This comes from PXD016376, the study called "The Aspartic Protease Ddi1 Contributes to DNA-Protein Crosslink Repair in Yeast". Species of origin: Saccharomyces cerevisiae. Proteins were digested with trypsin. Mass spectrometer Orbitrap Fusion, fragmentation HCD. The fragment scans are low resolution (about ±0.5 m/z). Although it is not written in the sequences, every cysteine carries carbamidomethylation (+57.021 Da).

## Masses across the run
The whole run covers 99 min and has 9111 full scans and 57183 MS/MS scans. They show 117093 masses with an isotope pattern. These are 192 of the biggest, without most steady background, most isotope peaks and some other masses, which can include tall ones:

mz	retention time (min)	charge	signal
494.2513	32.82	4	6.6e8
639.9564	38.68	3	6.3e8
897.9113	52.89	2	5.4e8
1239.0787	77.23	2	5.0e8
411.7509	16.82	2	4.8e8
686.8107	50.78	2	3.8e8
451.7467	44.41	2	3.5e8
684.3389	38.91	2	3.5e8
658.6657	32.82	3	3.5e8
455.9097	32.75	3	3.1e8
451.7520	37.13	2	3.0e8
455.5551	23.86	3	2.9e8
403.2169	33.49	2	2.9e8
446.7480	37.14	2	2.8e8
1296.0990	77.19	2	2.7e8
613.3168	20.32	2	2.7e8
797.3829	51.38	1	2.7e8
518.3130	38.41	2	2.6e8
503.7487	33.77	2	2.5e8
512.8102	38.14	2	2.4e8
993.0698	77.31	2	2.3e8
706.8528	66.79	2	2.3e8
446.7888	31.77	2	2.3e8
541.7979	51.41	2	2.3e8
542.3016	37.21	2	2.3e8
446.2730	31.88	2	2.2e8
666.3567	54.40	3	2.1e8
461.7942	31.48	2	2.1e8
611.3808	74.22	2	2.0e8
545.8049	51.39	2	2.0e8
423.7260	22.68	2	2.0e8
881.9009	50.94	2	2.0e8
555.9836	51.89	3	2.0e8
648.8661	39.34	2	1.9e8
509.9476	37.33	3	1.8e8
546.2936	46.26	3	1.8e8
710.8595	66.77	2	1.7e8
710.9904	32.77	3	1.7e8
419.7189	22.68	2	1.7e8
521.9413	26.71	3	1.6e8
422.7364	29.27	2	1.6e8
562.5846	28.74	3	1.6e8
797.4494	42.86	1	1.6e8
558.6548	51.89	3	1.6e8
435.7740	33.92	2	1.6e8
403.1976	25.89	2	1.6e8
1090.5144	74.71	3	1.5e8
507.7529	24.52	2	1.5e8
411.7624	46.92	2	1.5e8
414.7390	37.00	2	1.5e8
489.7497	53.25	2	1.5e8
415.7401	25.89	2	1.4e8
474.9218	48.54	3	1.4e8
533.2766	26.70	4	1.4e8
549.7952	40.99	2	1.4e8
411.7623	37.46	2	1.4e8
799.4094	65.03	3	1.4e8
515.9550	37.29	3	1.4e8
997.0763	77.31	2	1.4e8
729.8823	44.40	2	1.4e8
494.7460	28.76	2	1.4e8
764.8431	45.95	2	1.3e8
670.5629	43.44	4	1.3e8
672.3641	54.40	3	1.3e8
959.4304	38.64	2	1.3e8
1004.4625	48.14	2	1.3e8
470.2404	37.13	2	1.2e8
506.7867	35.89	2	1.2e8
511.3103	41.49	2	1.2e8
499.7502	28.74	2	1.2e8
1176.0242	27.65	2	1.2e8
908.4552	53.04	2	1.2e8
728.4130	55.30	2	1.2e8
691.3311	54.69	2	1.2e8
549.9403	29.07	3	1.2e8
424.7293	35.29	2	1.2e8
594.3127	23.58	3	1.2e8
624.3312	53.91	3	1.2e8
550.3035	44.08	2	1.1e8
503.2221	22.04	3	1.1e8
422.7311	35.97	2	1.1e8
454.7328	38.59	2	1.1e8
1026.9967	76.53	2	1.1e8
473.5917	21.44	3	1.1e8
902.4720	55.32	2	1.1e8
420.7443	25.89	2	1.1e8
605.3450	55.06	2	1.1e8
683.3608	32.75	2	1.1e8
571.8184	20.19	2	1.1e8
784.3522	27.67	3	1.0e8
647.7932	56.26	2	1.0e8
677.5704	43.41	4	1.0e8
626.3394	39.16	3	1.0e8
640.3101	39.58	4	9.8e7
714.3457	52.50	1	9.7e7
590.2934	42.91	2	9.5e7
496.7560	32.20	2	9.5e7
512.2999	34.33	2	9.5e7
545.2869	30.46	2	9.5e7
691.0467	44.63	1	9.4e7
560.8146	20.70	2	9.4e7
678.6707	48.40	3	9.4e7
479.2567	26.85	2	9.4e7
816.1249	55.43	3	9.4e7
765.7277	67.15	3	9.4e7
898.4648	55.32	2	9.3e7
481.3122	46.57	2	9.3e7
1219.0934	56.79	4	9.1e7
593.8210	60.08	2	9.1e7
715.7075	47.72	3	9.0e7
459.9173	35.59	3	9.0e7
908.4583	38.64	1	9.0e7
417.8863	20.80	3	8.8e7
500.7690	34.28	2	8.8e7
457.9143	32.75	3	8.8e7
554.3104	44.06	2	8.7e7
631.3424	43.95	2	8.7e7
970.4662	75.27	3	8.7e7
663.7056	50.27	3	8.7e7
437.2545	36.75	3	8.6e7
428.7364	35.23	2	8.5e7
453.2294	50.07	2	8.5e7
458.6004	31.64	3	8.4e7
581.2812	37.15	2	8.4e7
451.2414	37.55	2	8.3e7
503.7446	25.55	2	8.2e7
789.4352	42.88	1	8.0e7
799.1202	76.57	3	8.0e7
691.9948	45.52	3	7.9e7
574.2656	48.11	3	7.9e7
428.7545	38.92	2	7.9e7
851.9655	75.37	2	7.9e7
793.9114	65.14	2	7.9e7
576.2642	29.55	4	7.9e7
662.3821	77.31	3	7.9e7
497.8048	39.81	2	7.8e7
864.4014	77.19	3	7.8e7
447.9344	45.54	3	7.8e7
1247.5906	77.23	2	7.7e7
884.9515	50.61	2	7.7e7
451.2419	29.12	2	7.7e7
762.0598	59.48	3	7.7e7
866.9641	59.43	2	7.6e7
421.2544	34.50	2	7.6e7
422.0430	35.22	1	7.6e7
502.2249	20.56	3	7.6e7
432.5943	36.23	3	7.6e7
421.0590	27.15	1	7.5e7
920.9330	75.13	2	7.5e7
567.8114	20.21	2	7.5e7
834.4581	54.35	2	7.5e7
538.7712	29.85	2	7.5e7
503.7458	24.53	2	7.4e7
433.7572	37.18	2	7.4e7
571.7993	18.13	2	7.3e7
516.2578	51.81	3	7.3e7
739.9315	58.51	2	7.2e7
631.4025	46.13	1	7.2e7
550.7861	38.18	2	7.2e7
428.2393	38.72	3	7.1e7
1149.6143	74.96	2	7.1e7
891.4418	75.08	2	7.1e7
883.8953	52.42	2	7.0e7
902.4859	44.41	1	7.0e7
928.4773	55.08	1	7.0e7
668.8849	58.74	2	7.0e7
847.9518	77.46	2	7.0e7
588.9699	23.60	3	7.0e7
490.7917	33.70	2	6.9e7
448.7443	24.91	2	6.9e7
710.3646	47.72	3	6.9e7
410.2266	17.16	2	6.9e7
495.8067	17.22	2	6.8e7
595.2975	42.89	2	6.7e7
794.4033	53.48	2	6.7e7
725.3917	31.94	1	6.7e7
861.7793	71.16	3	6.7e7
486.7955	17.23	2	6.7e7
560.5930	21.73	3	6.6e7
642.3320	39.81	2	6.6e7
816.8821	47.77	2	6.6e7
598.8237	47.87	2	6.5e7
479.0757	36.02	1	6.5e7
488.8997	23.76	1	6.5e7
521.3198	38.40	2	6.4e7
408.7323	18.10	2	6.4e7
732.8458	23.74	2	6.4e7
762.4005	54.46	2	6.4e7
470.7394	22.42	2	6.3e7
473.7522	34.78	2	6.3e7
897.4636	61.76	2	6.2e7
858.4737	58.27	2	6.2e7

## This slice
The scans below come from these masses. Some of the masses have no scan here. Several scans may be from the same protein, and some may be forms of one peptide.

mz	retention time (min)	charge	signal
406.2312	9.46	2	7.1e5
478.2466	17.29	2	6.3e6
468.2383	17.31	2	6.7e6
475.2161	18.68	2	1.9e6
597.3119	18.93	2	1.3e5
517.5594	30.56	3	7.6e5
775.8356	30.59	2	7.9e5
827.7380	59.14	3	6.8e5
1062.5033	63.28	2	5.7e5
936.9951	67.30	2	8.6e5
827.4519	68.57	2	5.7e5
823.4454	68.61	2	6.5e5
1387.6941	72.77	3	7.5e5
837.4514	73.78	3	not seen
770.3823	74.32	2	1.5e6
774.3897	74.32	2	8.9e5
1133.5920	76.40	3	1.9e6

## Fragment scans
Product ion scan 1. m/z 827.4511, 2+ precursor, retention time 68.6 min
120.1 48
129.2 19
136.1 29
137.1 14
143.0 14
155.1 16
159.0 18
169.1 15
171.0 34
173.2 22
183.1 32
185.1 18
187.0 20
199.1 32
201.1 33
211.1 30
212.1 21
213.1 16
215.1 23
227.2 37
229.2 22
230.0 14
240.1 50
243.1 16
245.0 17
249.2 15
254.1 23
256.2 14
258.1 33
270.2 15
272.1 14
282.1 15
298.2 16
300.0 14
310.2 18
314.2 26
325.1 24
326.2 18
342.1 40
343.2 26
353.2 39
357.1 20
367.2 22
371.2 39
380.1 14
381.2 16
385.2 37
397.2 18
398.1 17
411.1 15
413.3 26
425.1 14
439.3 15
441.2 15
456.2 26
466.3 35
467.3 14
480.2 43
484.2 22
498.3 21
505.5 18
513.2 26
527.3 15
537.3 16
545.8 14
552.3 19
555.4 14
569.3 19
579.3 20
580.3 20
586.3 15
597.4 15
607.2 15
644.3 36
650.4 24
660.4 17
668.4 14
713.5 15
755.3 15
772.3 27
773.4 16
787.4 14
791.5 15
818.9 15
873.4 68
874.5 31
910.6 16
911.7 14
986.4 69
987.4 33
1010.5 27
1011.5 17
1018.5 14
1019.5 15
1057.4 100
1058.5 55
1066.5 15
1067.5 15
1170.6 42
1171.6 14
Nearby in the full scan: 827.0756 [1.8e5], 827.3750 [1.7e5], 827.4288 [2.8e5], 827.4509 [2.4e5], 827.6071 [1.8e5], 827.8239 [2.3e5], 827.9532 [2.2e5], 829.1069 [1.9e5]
Explained peaks:
155.1,y_1
270.2,y_2
513.2,y_4
644.3,y_5
772.3,y_6
873.4,y_7
986.4,y_8
1057.4,y_9
1170.6,y_10
171.0,b_2
258.1,b_3
371.2,b_4
484.2,b_5
597.4,b_6
668.4,b_7
381.2,y_3-NH3
755.3,y_6-NH3
240.1,b_3-H2O
353.2,b_4-H2O
466.3,b_5-H2O
579.3,b_6-H2O
650.4,b_7-H2O
143.0,a_2
456.2,a_5
569.3,a_6
467.3,b_5-H2O iso1
773.4,y_6 iso1
874.5,y_7 iso1
987.4,y_8 iso1
1058.5,y_9 iso1
1171.6,y_10 iso1
Peptide candidates:
* VASILLALTQMDQDK[+8.0142] (99%)

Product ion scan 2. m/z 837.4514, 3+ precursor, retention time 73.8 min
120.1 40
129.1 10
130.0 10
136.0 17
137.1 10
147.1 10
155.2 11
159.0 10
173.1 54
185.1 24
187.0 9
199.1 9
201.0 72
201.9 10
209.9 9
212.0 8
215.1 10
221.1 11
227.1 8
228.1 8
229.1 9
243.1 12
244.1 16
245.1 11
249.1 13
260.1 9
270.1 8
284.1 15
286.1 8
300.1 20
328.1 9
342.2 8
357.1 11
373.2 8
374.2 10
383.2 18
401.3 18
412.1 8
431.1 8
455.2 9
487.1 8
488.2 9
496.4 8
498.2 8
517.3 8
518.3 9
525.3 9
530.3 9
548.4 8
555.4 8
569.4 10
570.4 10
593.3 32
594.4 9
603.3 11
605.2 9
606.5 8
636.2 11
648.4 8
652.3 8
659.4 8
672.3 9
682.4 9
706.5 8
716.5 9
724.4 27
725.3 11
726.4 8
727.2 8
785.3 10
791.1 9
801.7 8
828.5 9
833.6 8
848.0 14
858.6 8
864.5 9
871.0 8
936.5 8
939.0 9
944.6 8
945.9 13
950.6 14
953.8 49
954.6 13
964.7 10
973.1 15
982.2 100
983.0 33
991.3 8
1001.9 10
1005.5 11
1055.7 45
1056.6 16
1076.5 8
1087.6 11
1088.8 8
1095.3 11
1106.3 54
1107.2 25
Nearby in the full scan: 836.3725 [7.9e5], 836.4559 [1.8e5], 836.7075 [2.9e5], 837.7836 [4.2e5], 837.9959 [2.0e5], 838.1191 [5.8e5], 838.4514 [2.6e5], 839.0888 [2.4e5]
Explained peaks:
185.1,y_1
284.1,y_2
383.2,y_3
496.4,y_4
593.3,y_5
724.4,y_6
1087.6,y_9
848.0,y_14++
953.8,y_16++
982.2,y_17++
1055.7,y_18++
1106.3,y_19++
201.0,b_2
300.1,b_3
401.3,b_4
605.2,b_6
706.5,y_6-H2O
173.1,a_2
373.2,a_4
120.1,imm. F
136.0,imm. Y
594.4,y_5 iso1
725.3,y_6 iso1
Peptide candidates:
* SLVTFGPNLEDYSHLIMPIVVR[+10.0083] (99%)

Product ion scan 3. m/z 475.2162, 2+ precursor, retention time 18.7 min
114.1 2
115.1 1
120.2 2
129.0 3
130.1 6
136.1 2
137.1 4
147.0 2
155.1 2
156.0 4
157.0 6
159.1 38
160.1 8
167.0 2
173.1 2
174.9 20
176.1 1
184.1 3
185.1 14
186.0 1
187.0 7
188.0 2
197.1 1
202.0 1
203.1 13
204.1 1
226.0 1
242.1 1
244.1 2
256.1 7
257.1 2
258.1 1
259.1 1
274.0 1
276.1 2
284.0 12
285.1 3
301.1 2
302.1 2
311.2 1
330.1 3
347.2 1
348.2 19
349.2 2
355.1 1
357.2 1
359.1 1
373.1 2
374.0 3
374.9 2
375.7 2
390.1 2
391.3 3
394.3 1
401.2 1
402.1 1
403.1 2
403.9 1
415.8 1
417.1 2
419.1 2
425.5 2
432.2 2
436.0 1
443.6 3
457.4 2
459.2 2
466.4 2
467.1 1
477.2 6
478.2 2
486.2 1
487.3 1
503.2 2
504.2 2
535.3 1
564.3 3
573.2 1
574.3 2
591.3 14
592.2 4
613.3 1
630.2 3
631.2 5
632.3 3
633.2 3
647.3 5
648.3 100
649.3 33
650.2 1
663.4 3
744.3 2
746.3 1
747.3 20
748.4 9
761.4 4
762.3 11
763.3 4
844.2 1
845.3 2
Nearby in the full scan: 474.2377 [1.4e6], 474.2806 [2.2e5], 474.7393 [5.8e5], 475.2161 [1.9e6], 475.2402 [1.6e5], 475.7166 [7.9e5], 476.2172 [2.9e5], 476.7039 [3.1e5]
Explained peaks:
185.1,y_1
348.2,y_2
477.2,y_3
591.3,y_4
648.3,y_5
747.3,y_6
203.1,b_2
167.0,y_1-H2O
330.1,y_2-H2O
459.2,y_3-H2O
630.2,y_5-H2O
631.2,y_5-NH3
284.0,b_3-H2O
174.9,a_2
136.1,imm. Y
478.2,y_3 iso1
592.2,y_4 iso1
632.3,y_5-NH3 iso1
649.3,y_5 iso1
748.4,y_6 iso1
Peptide candidates:
* DSVGNEYR[+10.0083] (99%)

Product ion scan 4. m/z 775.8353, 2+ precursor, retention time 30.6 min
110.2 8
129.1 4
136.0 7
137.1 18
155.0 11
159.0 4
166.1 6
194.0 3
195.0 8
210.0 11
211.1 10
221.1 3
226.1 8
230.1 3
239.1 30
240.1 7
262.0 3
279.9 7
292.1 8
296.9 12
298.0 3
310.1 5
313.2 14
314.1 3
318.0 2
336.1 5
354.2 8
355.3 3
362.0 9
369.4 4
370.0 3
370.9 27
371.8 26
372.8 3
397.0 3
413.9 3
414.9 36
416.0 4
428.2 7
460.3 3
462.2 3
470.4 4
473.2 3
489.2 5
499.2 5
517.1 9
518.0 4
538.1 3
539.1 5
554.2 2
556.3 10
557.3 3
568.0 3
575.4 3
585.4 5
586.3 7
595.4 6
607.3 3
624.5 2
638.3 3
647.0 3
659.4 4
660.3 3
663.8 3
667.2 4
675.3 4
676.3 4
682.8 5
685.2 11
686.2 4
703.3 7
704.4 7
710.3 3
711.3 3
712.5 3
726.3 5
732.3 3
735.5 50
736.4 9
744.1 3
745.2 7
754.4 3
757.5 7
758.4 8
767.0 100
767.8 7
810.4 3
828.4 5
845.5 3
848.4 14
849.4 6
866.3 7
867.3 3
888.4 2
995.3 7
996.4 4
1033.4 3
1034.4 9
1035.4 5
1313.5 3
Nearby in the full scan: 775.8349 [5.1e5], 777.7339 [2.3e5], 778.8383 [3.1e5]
Explained peaks:
155.0,y_1
226.1,y_2
313.2,y_3
428.2,y_4
556.3,y_5
848.4,y_7
1034.4,y_8
239.1,b_2
354.2,b_3
517.1,b_4
703.3,b_5
866.3,b_6
995.3,b_7
137.1,y_1-H2O
221.1,b_2-H2O
336.1,b_3-H2O
499.2,b_4-H2O
489.2,a_4
675.3,a_5
685.2,b_5-H2O or y_6
767.0,prec-H2O++
136.0,imm. Y
159.0,imm. W
355.3,b_3 iso1
518.0,b_4 iso1
557.3,y_5 iso1
849.4,y_7 iso1
867.3,b_6 iso1
996.4,b_7 iso1
1035.4,y_8 iso1
Peptide candidates:
* HTDYWYEQDSAK[+8.0142] (99%)

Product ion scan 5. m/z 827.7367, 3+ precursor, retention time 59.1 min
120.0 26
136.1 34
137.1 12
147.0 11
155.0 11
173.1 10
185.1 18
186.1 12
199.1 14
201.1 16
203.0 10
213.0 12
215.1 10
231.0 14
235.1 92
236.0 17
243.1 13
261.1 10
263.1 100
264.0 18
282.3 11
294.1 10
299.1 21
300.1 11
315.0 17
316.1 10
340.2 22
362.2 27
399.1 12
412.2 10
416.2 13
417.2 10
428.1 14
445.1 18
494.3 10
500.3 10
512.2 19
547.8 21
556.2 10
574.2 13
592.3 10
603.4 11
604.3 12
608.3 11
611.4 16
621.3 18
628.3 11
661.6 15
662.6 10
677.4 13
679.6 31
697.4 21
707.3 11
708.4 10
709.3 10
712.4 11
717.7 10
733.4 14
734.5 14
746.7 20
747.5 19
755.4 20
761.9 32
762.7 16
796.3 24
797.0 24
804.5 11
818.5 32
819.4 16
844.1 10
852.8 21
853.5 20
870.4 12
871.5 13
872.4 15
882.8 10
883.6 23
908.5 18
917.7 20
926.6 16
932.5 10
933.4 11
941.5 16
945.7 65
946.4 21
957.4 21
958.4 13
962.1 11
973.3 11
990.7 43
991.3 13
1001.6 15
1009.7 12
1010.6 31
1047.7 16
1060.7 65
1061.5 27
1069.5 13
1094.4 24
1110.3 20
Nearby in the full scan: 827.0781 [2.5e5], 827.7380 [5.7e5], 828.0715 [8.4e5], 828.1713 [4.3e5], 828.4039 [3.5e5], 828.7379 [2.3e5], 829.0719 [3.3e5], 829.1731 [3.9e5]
Explained peaks:
340.2,y_3
512.2,y_5
611.4,y_6
755.4,y_8
870.4,y_9
957.4,y_10
1094.4,y_11
604.3,y_12++
697.4,y_14++
796.3,y_16++
945.7,y_19++
1060.7,y_21++
1110.3,y_22++
263.1,b_2
362.2,b_3
574.2,b_5-H2O
872.4,b_8-H2O
235.1,a_2
120.0,imm. F
958.4,y_10 iso1
Peptide candidates:
* DFVTEGQLVVADIHSDGSVGDGQK[+8.0142] (99%)

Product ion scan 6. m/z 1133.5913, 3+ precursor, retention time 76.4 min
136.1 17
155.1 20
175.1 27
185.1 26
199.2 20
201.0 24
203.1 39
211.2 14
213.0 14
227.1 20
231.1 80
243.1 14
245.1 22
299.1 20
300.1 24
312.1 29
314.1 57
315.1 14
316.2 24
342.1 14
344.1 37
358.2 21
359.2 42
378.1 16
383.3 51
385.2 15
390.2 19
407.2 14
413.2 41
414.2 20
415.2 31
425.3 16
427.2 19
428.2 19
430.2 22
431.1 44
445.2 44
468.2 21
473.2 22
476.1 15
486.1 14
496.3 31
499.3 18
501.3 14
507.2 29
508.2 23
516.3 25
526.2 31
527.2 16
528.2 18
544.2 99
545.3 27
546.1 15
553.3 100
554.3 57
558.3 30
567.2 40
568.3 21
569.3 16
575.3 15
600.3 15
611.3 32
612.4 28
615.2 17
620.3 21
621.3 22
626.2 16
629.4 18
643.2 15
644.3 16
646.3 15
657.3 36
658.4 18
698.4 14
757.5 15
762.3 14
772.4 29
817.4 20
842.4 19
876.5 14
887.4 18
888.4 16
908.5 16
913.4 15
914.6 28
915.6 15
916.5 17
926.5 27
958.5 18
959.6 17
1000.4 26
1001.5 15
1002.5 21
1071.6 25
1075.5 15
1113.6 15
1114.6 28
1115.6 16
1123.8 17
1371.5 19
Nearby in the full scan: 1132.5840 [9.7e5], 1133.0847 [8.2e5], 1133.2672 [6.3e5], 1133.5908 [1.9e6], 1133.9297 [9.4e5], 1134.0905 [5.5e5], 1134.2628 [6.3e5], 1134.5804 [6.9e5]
Explained peaks:
175.1,y_1
312.1,y_2
383.3,y_3
496.3,y_4
772.4,y_6
887.4,y_7
958.5,y_8
1071.6,y_9
908.5,y_16++
1123.8,y_20++
1371.5,y_25++
231.1,b_2
344.1,b_3
415.2,b_4
544.2,b_5
657.3,b_6
213.0,b_2-H2O
526.2,b_5-H2O
203.1,a_2
316.2,a_3
516.3,a_5
629.4,a_6
1114.6,b_21++ or y_20-H2O++
545.3,b_5 iso1
658.4,b_6 iso1
Peptide candidates:
* VMIAEIPTLAIDSVEVETNTTVLADEFIAHR picked at isotope +1 (99%)

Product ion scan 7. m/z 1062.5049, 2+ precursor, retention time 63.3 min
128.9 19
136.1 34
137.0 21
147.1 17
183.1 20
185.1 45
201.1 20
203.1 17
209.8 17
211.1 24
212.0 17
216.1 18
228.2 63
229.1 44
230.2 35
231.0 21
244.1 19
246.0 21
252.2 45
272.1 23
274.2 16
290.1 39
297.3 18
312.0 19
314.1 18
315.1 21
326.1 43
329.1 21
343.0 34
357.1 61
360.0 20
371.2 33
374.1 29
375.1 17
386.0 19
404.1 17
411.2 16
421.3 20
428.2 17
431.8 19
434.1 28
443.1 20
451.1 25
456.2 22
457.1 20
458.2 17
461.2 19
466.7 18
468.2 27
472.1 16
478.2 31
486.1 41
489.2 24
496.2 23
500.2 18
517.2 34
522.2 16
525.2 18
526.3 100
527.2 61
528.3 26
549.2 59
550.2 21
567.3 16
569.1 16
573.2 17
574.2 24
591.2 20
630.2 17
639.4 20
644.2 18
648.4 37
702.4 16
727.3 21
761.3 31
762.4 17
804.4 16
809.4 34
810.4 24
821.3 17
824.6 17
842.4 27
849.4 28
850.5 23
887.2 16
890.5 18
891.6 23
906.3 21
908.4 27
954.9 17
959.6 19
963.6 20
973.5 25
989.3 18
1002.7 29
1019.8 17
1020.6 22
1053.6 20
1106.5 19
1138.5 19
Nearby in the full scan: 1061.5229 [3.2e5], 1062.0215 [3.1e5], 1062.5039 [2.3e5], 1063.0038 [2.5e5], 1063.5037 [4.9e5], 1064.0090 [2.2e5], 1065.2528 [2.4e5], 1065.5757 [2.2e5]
Explained peaks:
147.1,y_1
434.1,y_4
549.2,y_5
648.4,y_6
761.3,y_7
908.4,y_8
228.2,b_2
357.1,b_3
517.2,b_4
727.3,b_6
842.4,b_7
630.2,y_6-H2O
211.1,b_2-NH3
500.2,b_4-NH3
329.1,a_3
489.2,a_4
136.1,imm. Y
550.2,y_5 iso1
762.4,y_7 iso1
Peptide candidates:
* LNECPLDPGGYFIVN[+0.9840]GTEK (98%)

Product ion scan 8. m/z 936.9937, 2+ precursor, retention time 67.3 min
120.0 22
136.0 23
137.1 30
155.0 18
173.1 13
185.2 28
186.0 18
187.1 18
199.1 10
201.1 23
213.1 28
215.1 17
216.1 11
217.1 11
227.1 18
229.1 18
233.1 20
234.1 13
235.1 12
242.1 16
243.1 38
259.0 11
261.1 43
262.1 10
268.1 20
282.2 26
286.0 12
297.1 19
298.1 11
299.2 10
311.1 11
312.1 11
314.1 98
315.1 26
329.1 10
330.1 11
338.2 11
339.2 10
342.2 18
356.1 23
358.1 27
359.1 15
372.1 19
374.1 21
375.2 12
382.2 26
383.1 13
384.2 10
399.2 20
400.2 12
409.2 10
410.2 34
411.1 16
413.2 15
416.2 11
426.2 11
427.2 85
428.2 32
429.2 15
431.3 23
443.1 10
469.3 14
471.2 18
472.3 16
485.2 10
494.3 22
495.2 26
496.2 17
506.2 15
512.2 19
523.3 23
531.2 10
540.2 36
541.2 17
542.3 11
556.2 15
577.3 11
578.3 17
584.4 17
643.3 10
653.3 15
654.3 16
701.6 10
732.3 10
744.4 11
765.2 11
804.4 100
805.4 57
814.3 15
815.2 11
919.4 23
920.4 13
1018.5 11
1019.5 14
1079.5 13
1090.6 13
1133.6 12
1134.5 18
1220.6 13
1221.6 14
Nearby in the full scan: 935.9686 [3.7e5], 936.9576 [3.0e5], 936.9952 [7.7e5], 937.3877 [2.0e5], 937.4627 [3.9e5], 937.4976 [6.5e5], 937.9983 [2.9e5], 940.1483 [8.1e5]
Explained peaks:
155.0,y_1
268.1,y_2
431.3,y_3
578.3,y_4
804.4,y_6
919.4,y_7
1018.5,y_8
1133.6,y_9
1220.6,y_10
186.0,b_2
314.1,b_3
427.2,b_4
540.2,b_5
653.3,b_6
137.1,y_1-H2O
413.2,y_3-H2O
297.1,b_3-NH3
409.2,b_4-H2O
410.2,b_4-NH3
523.3,b_5-NH3
286.0,a_3
399.2,a_4
120.0,imm. F
136.0,imm. Y
428.2,b_4 iso1
541.2,b_5 iso1
805.4,y_6 iso1
920.4,y_7 iso1
Peptide candidates:
* ANQLILSDVDPEFYLK[+8.0142] (99%)

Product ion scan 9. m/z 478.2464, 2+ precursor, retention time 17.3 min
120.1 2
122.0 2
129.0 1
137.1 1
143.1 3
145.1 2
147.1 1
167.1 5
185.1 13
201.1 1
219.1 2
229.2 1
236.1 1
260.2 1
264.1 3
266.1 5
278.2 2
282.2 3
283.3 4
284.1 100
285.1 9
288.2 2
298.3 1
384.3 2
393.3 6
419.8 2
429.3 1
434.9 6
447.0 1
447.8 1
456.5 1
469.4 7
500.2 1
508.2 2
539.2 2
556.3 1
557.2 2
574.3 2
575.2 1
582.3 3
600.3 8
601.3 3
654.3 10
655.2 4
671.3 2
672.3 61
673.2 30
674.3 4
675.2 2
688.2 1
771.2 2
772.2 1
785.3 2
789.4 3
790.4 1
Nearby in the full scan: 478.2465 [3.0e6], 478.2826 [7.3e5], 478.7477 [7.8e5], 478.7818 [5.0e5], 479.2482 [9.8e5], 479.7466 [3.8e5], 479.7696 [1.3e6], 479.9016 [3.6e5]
Explained peaks:
185.1,y_1
284.1,y_2
789.4,y_7
282.2,b_2
672.3,b_6
167.1,y_1-H2O
266.1,y_2-H2O
654.3,b_6-H2O
120.1,imm. F
673.2,b_6 iso1
790.4,y_7 iso1
Peptide candidates:
* R[+10.0083]DFAGDVR[+10.0083] (99%)

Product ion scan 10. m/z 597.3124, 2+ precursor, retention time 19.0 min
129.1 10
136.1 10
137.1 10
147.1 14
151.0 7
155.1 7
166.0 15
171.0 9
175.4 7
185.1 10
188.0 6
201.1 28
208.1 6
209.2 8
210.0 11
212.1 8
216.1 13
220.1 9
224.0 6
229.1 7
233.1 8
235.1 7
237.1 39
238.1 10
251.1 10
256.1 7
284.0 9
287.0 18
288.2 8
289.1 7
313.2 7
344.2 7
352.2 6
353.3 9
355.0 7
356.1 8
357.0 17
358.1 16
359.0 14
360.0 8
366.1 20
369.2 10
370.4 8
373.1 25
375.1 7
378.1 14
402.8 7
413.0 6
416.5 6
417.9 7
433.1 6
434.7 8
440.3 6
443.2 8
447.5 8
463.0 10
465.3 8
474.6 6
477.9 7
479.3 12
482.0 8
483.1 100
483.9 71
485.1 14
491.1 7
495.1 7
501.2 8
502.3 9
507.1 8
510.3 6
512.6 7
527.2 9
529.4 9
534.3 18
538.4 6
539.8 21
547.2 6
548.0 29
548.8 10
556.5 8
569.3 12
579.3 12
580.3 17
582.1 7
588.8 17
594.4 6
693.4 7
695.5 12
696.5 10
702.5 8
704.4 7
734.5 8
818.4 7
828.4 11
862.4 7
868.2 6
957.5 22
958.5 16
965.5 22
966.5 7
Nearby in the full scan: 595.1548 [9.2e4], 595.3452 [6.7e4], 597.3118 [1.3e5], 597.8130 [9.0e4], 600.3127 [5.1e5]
Explained peaks:
147.1,y_1
373.1,y_3
501.2,y_4
828.4,y_7
957.5,y_8
479.3,y_8++
237.1,b_2
366.1,b_3
465.3,b_4
693.4,b_6
129.1,y_1-H2O
483.1,y_4-H2O
958.5,y_8 iso1
Peptide candidates:
* VHEVLDQPEK (99%)

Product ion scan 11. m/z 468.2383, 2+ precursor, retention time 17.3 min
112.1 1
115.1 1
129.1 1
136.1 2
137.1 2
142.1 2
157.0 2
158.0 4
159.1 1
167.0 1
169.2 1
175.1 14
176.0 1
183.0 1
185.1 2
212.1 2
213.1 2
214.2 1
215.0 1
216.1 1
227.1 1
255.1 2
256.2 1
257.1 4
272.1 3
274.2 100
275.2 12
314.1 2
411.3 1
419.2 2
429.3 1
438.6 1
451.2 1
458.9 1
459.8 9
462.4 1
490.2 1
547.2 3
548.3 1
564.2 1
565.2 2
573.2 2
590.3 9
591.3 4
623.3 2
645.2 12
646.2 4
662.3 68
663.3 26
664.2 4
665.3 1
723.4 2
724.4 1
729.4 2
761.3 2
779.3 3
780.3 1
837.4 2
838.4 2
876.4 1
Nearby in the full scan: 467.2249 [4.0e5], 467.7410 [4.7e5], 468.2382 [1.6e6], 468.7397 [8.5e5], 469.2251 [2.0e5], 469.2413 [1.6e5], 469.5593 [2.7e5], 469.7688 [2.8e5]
Explained peaks:
175.1,y_1
274.2,y_2
779.3,y_7
272.1,b_2
547.2,b_5
662.3,b_6
158.0,y_1-NH3
257.1,y_2-NH3
255.1,b_2-NH3
645.2,b_6-NH3
663.3,b_6 iso1
780.3,y_7 iso1
Peptide candidates:
* RDFAGDVR (99%)

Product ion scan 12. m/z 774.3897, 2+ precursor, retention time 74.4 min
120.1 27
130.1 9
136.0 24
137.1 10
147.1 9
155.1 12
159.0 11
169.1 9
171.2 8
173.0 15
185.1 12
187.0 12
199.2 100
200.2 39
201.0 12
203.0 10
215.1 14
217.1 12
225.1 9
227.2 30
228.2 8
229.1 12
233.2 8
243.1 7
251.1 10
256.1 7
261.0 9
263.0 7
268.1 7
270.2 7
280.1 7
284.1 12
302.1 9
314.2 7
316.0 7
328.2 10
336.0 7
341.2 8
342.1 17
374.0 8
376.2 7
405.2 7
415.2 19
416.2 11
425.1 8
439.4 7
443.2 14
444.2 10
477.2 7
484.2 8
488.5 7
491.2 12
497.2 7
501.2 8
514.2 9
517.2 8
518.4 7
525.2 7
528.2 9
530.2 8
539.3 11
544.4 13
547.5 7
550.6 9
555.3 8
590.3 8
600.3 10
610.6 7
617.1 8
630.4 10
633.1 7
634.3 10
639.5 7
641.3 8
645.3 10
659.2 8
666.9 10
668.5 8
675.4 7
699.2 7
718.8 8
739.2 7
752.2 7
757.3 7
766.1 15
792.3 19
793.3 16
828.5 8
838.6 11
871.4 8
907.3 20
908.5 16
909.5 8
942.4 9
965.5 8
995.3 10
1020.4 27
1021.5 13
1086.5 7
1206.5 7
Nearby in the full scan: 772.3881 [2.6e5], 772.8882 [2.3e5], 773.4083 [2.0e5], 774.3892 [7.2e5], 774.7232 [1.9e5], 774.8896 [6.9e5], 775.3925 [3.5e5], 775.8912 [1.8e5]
Explained peaks:
155.1,y_1
268.1,y_2
415.2,y_3
530.2,y_4
645.3,y_5
792.3,y_6
907.3,y_7
1020.4,y_8
1206.5,y_10
227.2,b_2
342.1,b_3
528.2,b_5
641.3,b_6
251.1,y_2-NH3
199.2,a_2
314.2,a_3
120.1,imm. F
1021.5,y_8 iso1
Peptide candidates:
* LLDGELDFDDFLK[+8.0142] (99%)

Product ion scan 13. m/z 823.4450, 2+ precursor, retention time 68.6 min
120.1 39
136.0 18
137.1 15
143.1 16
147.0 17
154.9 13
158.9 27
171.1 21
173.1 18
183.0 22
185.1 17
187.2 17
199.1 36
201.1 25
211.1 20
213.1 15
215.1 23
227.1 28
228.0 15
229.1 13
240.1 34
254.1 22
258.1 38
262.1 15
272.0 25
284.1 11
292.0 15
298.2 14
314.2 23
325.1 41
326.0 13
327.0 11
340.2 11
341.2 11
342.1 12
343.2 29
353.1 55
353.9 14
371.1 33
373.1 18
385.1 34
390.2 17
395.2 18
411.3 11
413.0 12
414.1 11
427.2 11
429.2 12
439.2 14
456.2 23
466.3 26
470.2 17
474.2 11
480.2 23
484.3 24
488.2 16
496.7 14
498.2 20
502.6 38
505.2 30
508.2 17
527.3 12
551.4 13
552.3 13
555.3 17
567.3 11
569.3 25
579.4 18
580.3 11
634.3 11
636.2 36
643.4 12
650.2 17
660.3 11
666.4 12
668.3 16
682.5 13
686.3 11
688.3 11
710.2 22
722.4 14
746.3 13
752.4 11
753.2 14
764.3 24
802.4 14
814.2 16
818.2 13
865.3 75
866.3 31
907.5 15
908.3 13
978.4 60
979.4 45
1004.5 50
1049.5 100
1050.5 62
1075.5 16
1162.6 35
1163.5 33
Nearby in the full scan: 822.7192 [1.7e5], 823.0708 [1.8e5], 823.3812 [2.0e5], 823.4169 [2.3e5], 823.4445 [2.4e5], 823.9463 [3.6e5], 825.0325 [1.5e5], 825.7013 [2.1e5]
Against scan 1, the neutral mass is about 8.01 Da lighter. The peaks in common include that scan's b_2, b_3, b_4, b_5 and b_7. Shifted by that mass: that scan's y_1 to 147.0, y_2 to 262.1, y_4 to 505.2, y_5 to 636.2, y_6 to 764.3.
Explained peaks:
147.0,y_1
262.1,y_2
390.2,y_3
505.2,y_4
636.2,y_5
764.3,y_6
865.3,y_7
978.4,y_8
1049.5,y_9
1162.6,y_10
171.1,b_2
258.1,b_3
371.1,b_4
484.3,b_5
668.3,b_7
488.2,y_4-NH3
240.1,b_3-H2O
353.1,b_4-H2O
466.3,b_5-H2O
579.4,b_6-H2O
143.1,a_2
343.2,a_4
456.2,a_5
569.3,a_6
866.3,y_7 iso1
979.4,y_8 iso1
1050.5,y_9 iso1
Peptide candidates:
* VASILLALTQMDQDK (99%)

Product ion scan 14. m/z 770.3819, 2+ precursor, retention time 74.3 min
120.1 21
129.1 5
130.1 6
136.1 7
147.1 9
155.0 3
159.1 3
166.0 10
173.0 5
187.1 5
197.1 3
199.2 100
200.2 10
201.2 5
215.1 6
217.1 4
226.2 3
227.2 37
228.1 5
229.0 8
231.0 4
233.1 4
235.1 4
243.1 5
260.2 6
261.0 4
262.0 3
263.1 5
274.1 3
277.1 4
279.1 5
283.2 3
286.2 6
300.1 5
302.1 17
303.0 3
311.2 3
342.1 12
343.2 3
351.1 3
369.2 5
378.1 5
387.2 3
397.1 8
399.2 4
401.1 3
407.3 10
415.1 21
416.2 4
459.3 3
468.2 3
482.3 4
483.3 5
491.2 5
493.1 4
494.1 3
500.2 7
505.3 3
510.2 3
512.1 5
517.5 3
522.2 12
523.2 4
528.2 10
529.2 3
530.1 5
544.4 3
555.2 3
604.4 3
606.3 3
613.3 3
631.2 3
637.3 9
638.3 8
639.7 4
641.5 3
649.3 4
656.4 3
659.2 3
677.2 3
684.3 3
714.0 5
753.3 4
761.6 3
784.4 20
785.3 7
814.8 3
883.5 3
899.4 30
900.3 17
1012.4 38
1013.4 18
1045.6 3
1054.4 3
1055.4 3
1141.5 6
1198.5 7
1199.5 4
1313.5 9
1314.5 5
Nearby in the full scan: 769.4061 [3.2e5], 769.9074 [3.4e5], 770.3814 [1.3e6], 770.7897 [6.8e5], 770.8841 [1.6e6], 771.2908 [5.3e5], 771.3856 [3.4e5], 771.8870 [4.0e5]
Against scan 12, the neutral mass is about 8.02 Da lighter. Shared peaks include scan 12's b_2, b_3 and b_5. Moved by the same mass: that scan's y_1 to 147.1, y_2 to 260.2, y_3 to 407.3, y_4 to 522.2, y_5 to 637.3.
Explained peaks:
147.1,y_1
260.2,y_2
407.3,y_3
522.2,y_4
637.3,y_5
784.4,y_6
899.4,y_7
1012.4,y_8
1141.5,y_9
1198.5,y_10
1313.5,y_11
227.2,b_2
342.1,b_3
399.2,b_4
528.2,b_5
129.1,y_1-H2O
130.1,y_1-NH3
243.1,y_2-NH3
505.3,y_4-NH3
510.2,b_5-H2O
199.2,a_2
500.2,a_5
613.3,a_6
120.1,imm. F
523.2,y_4 iso1
529.2,b_5 iso1
785.3,y_6 iso1
900.3,y_7 iso1
1013.4,y_8 iso1
1199.5,y_10 iso1
1314.5,y_11 iso1
Peptide candidates:
* LLDGELDFDDFLK (99%)

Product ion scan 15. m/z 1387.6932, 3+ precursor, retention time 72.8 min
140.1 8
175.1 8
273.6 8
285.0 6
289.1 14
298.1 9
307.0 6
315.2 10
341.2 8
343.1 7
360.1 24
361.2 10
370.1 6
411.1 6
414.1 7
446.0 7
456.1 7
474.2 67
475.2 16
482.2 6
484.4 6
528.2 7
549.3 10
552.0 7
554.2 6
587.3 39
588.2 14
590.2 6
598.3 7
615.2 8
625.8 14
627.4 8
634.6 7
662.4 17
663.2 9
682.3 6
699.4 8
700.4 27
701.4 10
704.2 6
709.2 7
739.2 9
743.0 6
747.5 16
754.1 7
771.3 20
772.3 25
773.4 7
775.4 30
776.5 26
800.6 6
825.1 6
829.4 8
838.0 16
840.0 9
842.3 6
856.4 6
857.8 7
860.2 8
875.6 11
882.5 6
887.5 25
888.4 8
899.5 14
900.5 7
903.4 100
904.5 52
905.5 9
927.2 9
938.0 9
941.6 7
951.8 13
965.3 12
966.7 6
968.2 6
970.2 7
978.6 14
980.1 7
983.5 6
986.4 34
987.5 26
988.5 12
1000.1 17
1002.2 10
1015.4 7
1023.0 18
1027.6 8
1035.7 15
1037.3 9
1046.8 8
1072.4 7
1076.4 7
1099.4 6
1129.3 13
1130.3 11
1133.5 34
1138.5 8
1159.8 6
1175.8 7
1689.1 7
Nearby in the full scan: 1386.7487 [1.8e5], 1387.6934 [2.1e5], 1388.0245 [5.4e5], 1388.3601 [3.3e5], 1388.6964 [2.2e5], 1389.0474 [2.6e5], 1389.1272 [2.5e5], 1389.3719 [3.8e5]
Explained peaks:
175.1,y_1
289.1,y_2
360.1,y_3
474.2,y_4
587.3,y_5
700.4,y_6
771.3,y_7
899.5,y_8
986.4,y_9
1133.5,y_10
285.0,b_2
549.3,b_4
662.4,b_5
775.4,b_6
903.4,b_7
838.0,b_14++
887.5,b_15++
951.8,b_16++
1023.0,b_18++
343.1,y_3-NH3
456.1,y_4-H2O
682.3,y_6-H2O
882.5,y_8-NH3
983.5,b_8-NH3
747.5,a_6
1129.3,y_21++ or b_9
475.2,y_4 iso1
588.2,y_5 iso1
701.4,y_6 iso1
900.5,y_8 iso1
904.5,b_7 iso1
Peptide candidates:
* RQYTIIQPEATDEEVEAAINDVNGQQIFSQALLNANR picked at isotope +2 (40%)
* RQYTIIQPEATDEEVEAAIN[+0.9840]DVNGQQIFSQALLNANR picked at isotope +1 (35%)
* RQYTIIQPEATDEEVEAAINDVN[+0.9840]GQQIFSQALLNANR picked at isotope +1 (15%)

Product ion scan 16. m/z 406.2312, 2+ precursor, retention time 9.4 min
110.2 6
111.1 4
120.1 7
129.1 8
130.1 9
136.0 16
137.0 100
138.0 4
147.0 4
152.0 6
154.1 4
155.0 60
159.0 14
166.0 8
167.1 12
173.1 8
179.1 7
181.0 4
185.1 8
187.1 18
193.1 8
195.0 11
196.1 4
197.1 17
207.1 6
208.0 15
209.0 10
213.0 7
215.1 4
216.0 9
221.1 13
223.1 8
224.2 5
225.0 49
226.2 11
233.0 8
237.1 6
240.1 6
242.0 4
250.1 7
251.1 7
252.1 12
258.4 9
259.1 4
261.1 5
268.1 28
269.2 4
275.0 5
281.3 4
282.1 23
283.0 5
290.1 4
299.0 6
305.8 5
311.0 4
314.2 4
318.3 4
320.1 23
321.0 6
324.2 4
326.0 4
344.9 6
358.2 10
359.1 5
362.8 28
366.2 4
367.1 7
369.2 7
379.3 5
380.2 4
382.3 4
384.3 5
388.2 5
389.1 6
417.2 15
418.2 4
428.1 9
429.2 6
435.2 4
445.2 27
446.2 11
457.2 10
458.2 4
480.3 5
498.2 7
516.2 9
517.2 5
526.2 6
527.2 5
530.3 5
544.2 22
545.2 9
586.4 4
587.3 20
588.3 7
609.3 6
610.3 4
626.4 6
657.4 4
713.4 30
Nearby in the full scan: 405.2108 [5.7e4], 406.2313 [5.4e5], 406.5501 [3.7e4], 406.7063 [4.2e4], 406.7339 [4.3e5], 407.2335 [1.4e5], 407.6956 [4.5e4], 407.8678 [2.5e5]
Explained peaks:
155.0,y_1
268.1,y_2
530.3,y_4
587.3,y_5
362.8,y_6++
225.0,b_2
282.1,b_3
445.2,b_4
544.2,b_5
657.4,b_6
137.0,y_1-H2O
207.1,b_2-H2O
526.2,b_5-H2O
197.1,a_2
516.2,a_5
136.0,imm. Y
446.2,b_4 iso1
545.2,b_5 iso1
588.3,y_5 iso1
Peptide candidates:
* SHGYVLK[+8.0142] (99%)

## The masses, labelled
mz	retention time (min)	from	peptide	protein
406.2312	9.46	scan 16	SHGYVLK[+8.0142]	YBR085C-A
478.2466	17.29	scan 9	R[+10.0083]DFAGDVR[+10.0083]	ERV25
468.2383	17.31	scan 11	RDFAGDVR	ERV25
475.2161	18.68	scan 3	DSVGNEYR[+10.0083]	ERV25
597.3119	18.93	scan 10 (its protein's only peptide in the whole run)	VHEVLDQPEK	SCC2 (rests on one peptide)
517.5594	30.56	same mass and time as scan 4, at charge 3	HTDYWYEQDSAK[+8.0142]	RPB3
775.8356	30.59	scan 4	HTDYWYEQDSAK[+8.0142]	RPB3
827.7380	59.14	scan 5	DFVTEGQLVVADIHSDGSVGDGQK[+8.0142]	ERV25
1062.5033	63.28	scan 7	LNECPLDPGGYFIVN[+0.9840]GTEK	RET1
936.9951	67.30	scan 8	ANQLILSDVDPEFYLK[+8.0142]	RET1
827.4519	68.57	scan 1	VASILLALTQMDQDK[+8.0142]	RPB3
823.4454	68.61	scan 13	VASILLALTQMDQDK	RPB3
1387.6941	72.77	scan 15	RQYTIIQPEATDEEVEAAINDVNGQQIFSQALLNANR picked at isotope +2 (uncertain)	SSO2
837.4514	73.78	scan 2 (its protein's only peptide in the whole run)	SLVTFGPNLEDYSHLIMPIVVR[+10.0083]	TOR2 (rests on one peptide)
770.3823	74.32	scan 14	LLDGELDFDDFLK	RET1
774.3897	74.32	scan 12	LLDGELDFDDFLK[+8.0142]	RET1
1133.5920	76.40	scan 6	VMIAEIPTLAIDSVEVETNTTVLADEFIAHR picked at isotope +1	RPB3

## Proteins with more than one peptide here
- Scans 1, 4, 6 and 13: 3 peptides of DNA-directed RNA polymerase II subunit RPB3 (RPB3, P16370). These scans cover residues 36-66, 188-199 and 255-269 of its 318 residues.
- Scans 3, 5, 9 and 11: 3 peptides of Endoplasmic reticulum vesicle protein 25 (ERV25, P54837). These scans cover residues 38-61, 68-75 and 78-85 of its 211 residues.
- Scans 7, 8, 12 and 14: 3 peptides of DNA-directed RNA polymerase III subunit RPC2 (RET1, P22276). These scans cover residues 79-94, 174-192 and 630-642 of its 1149 residues.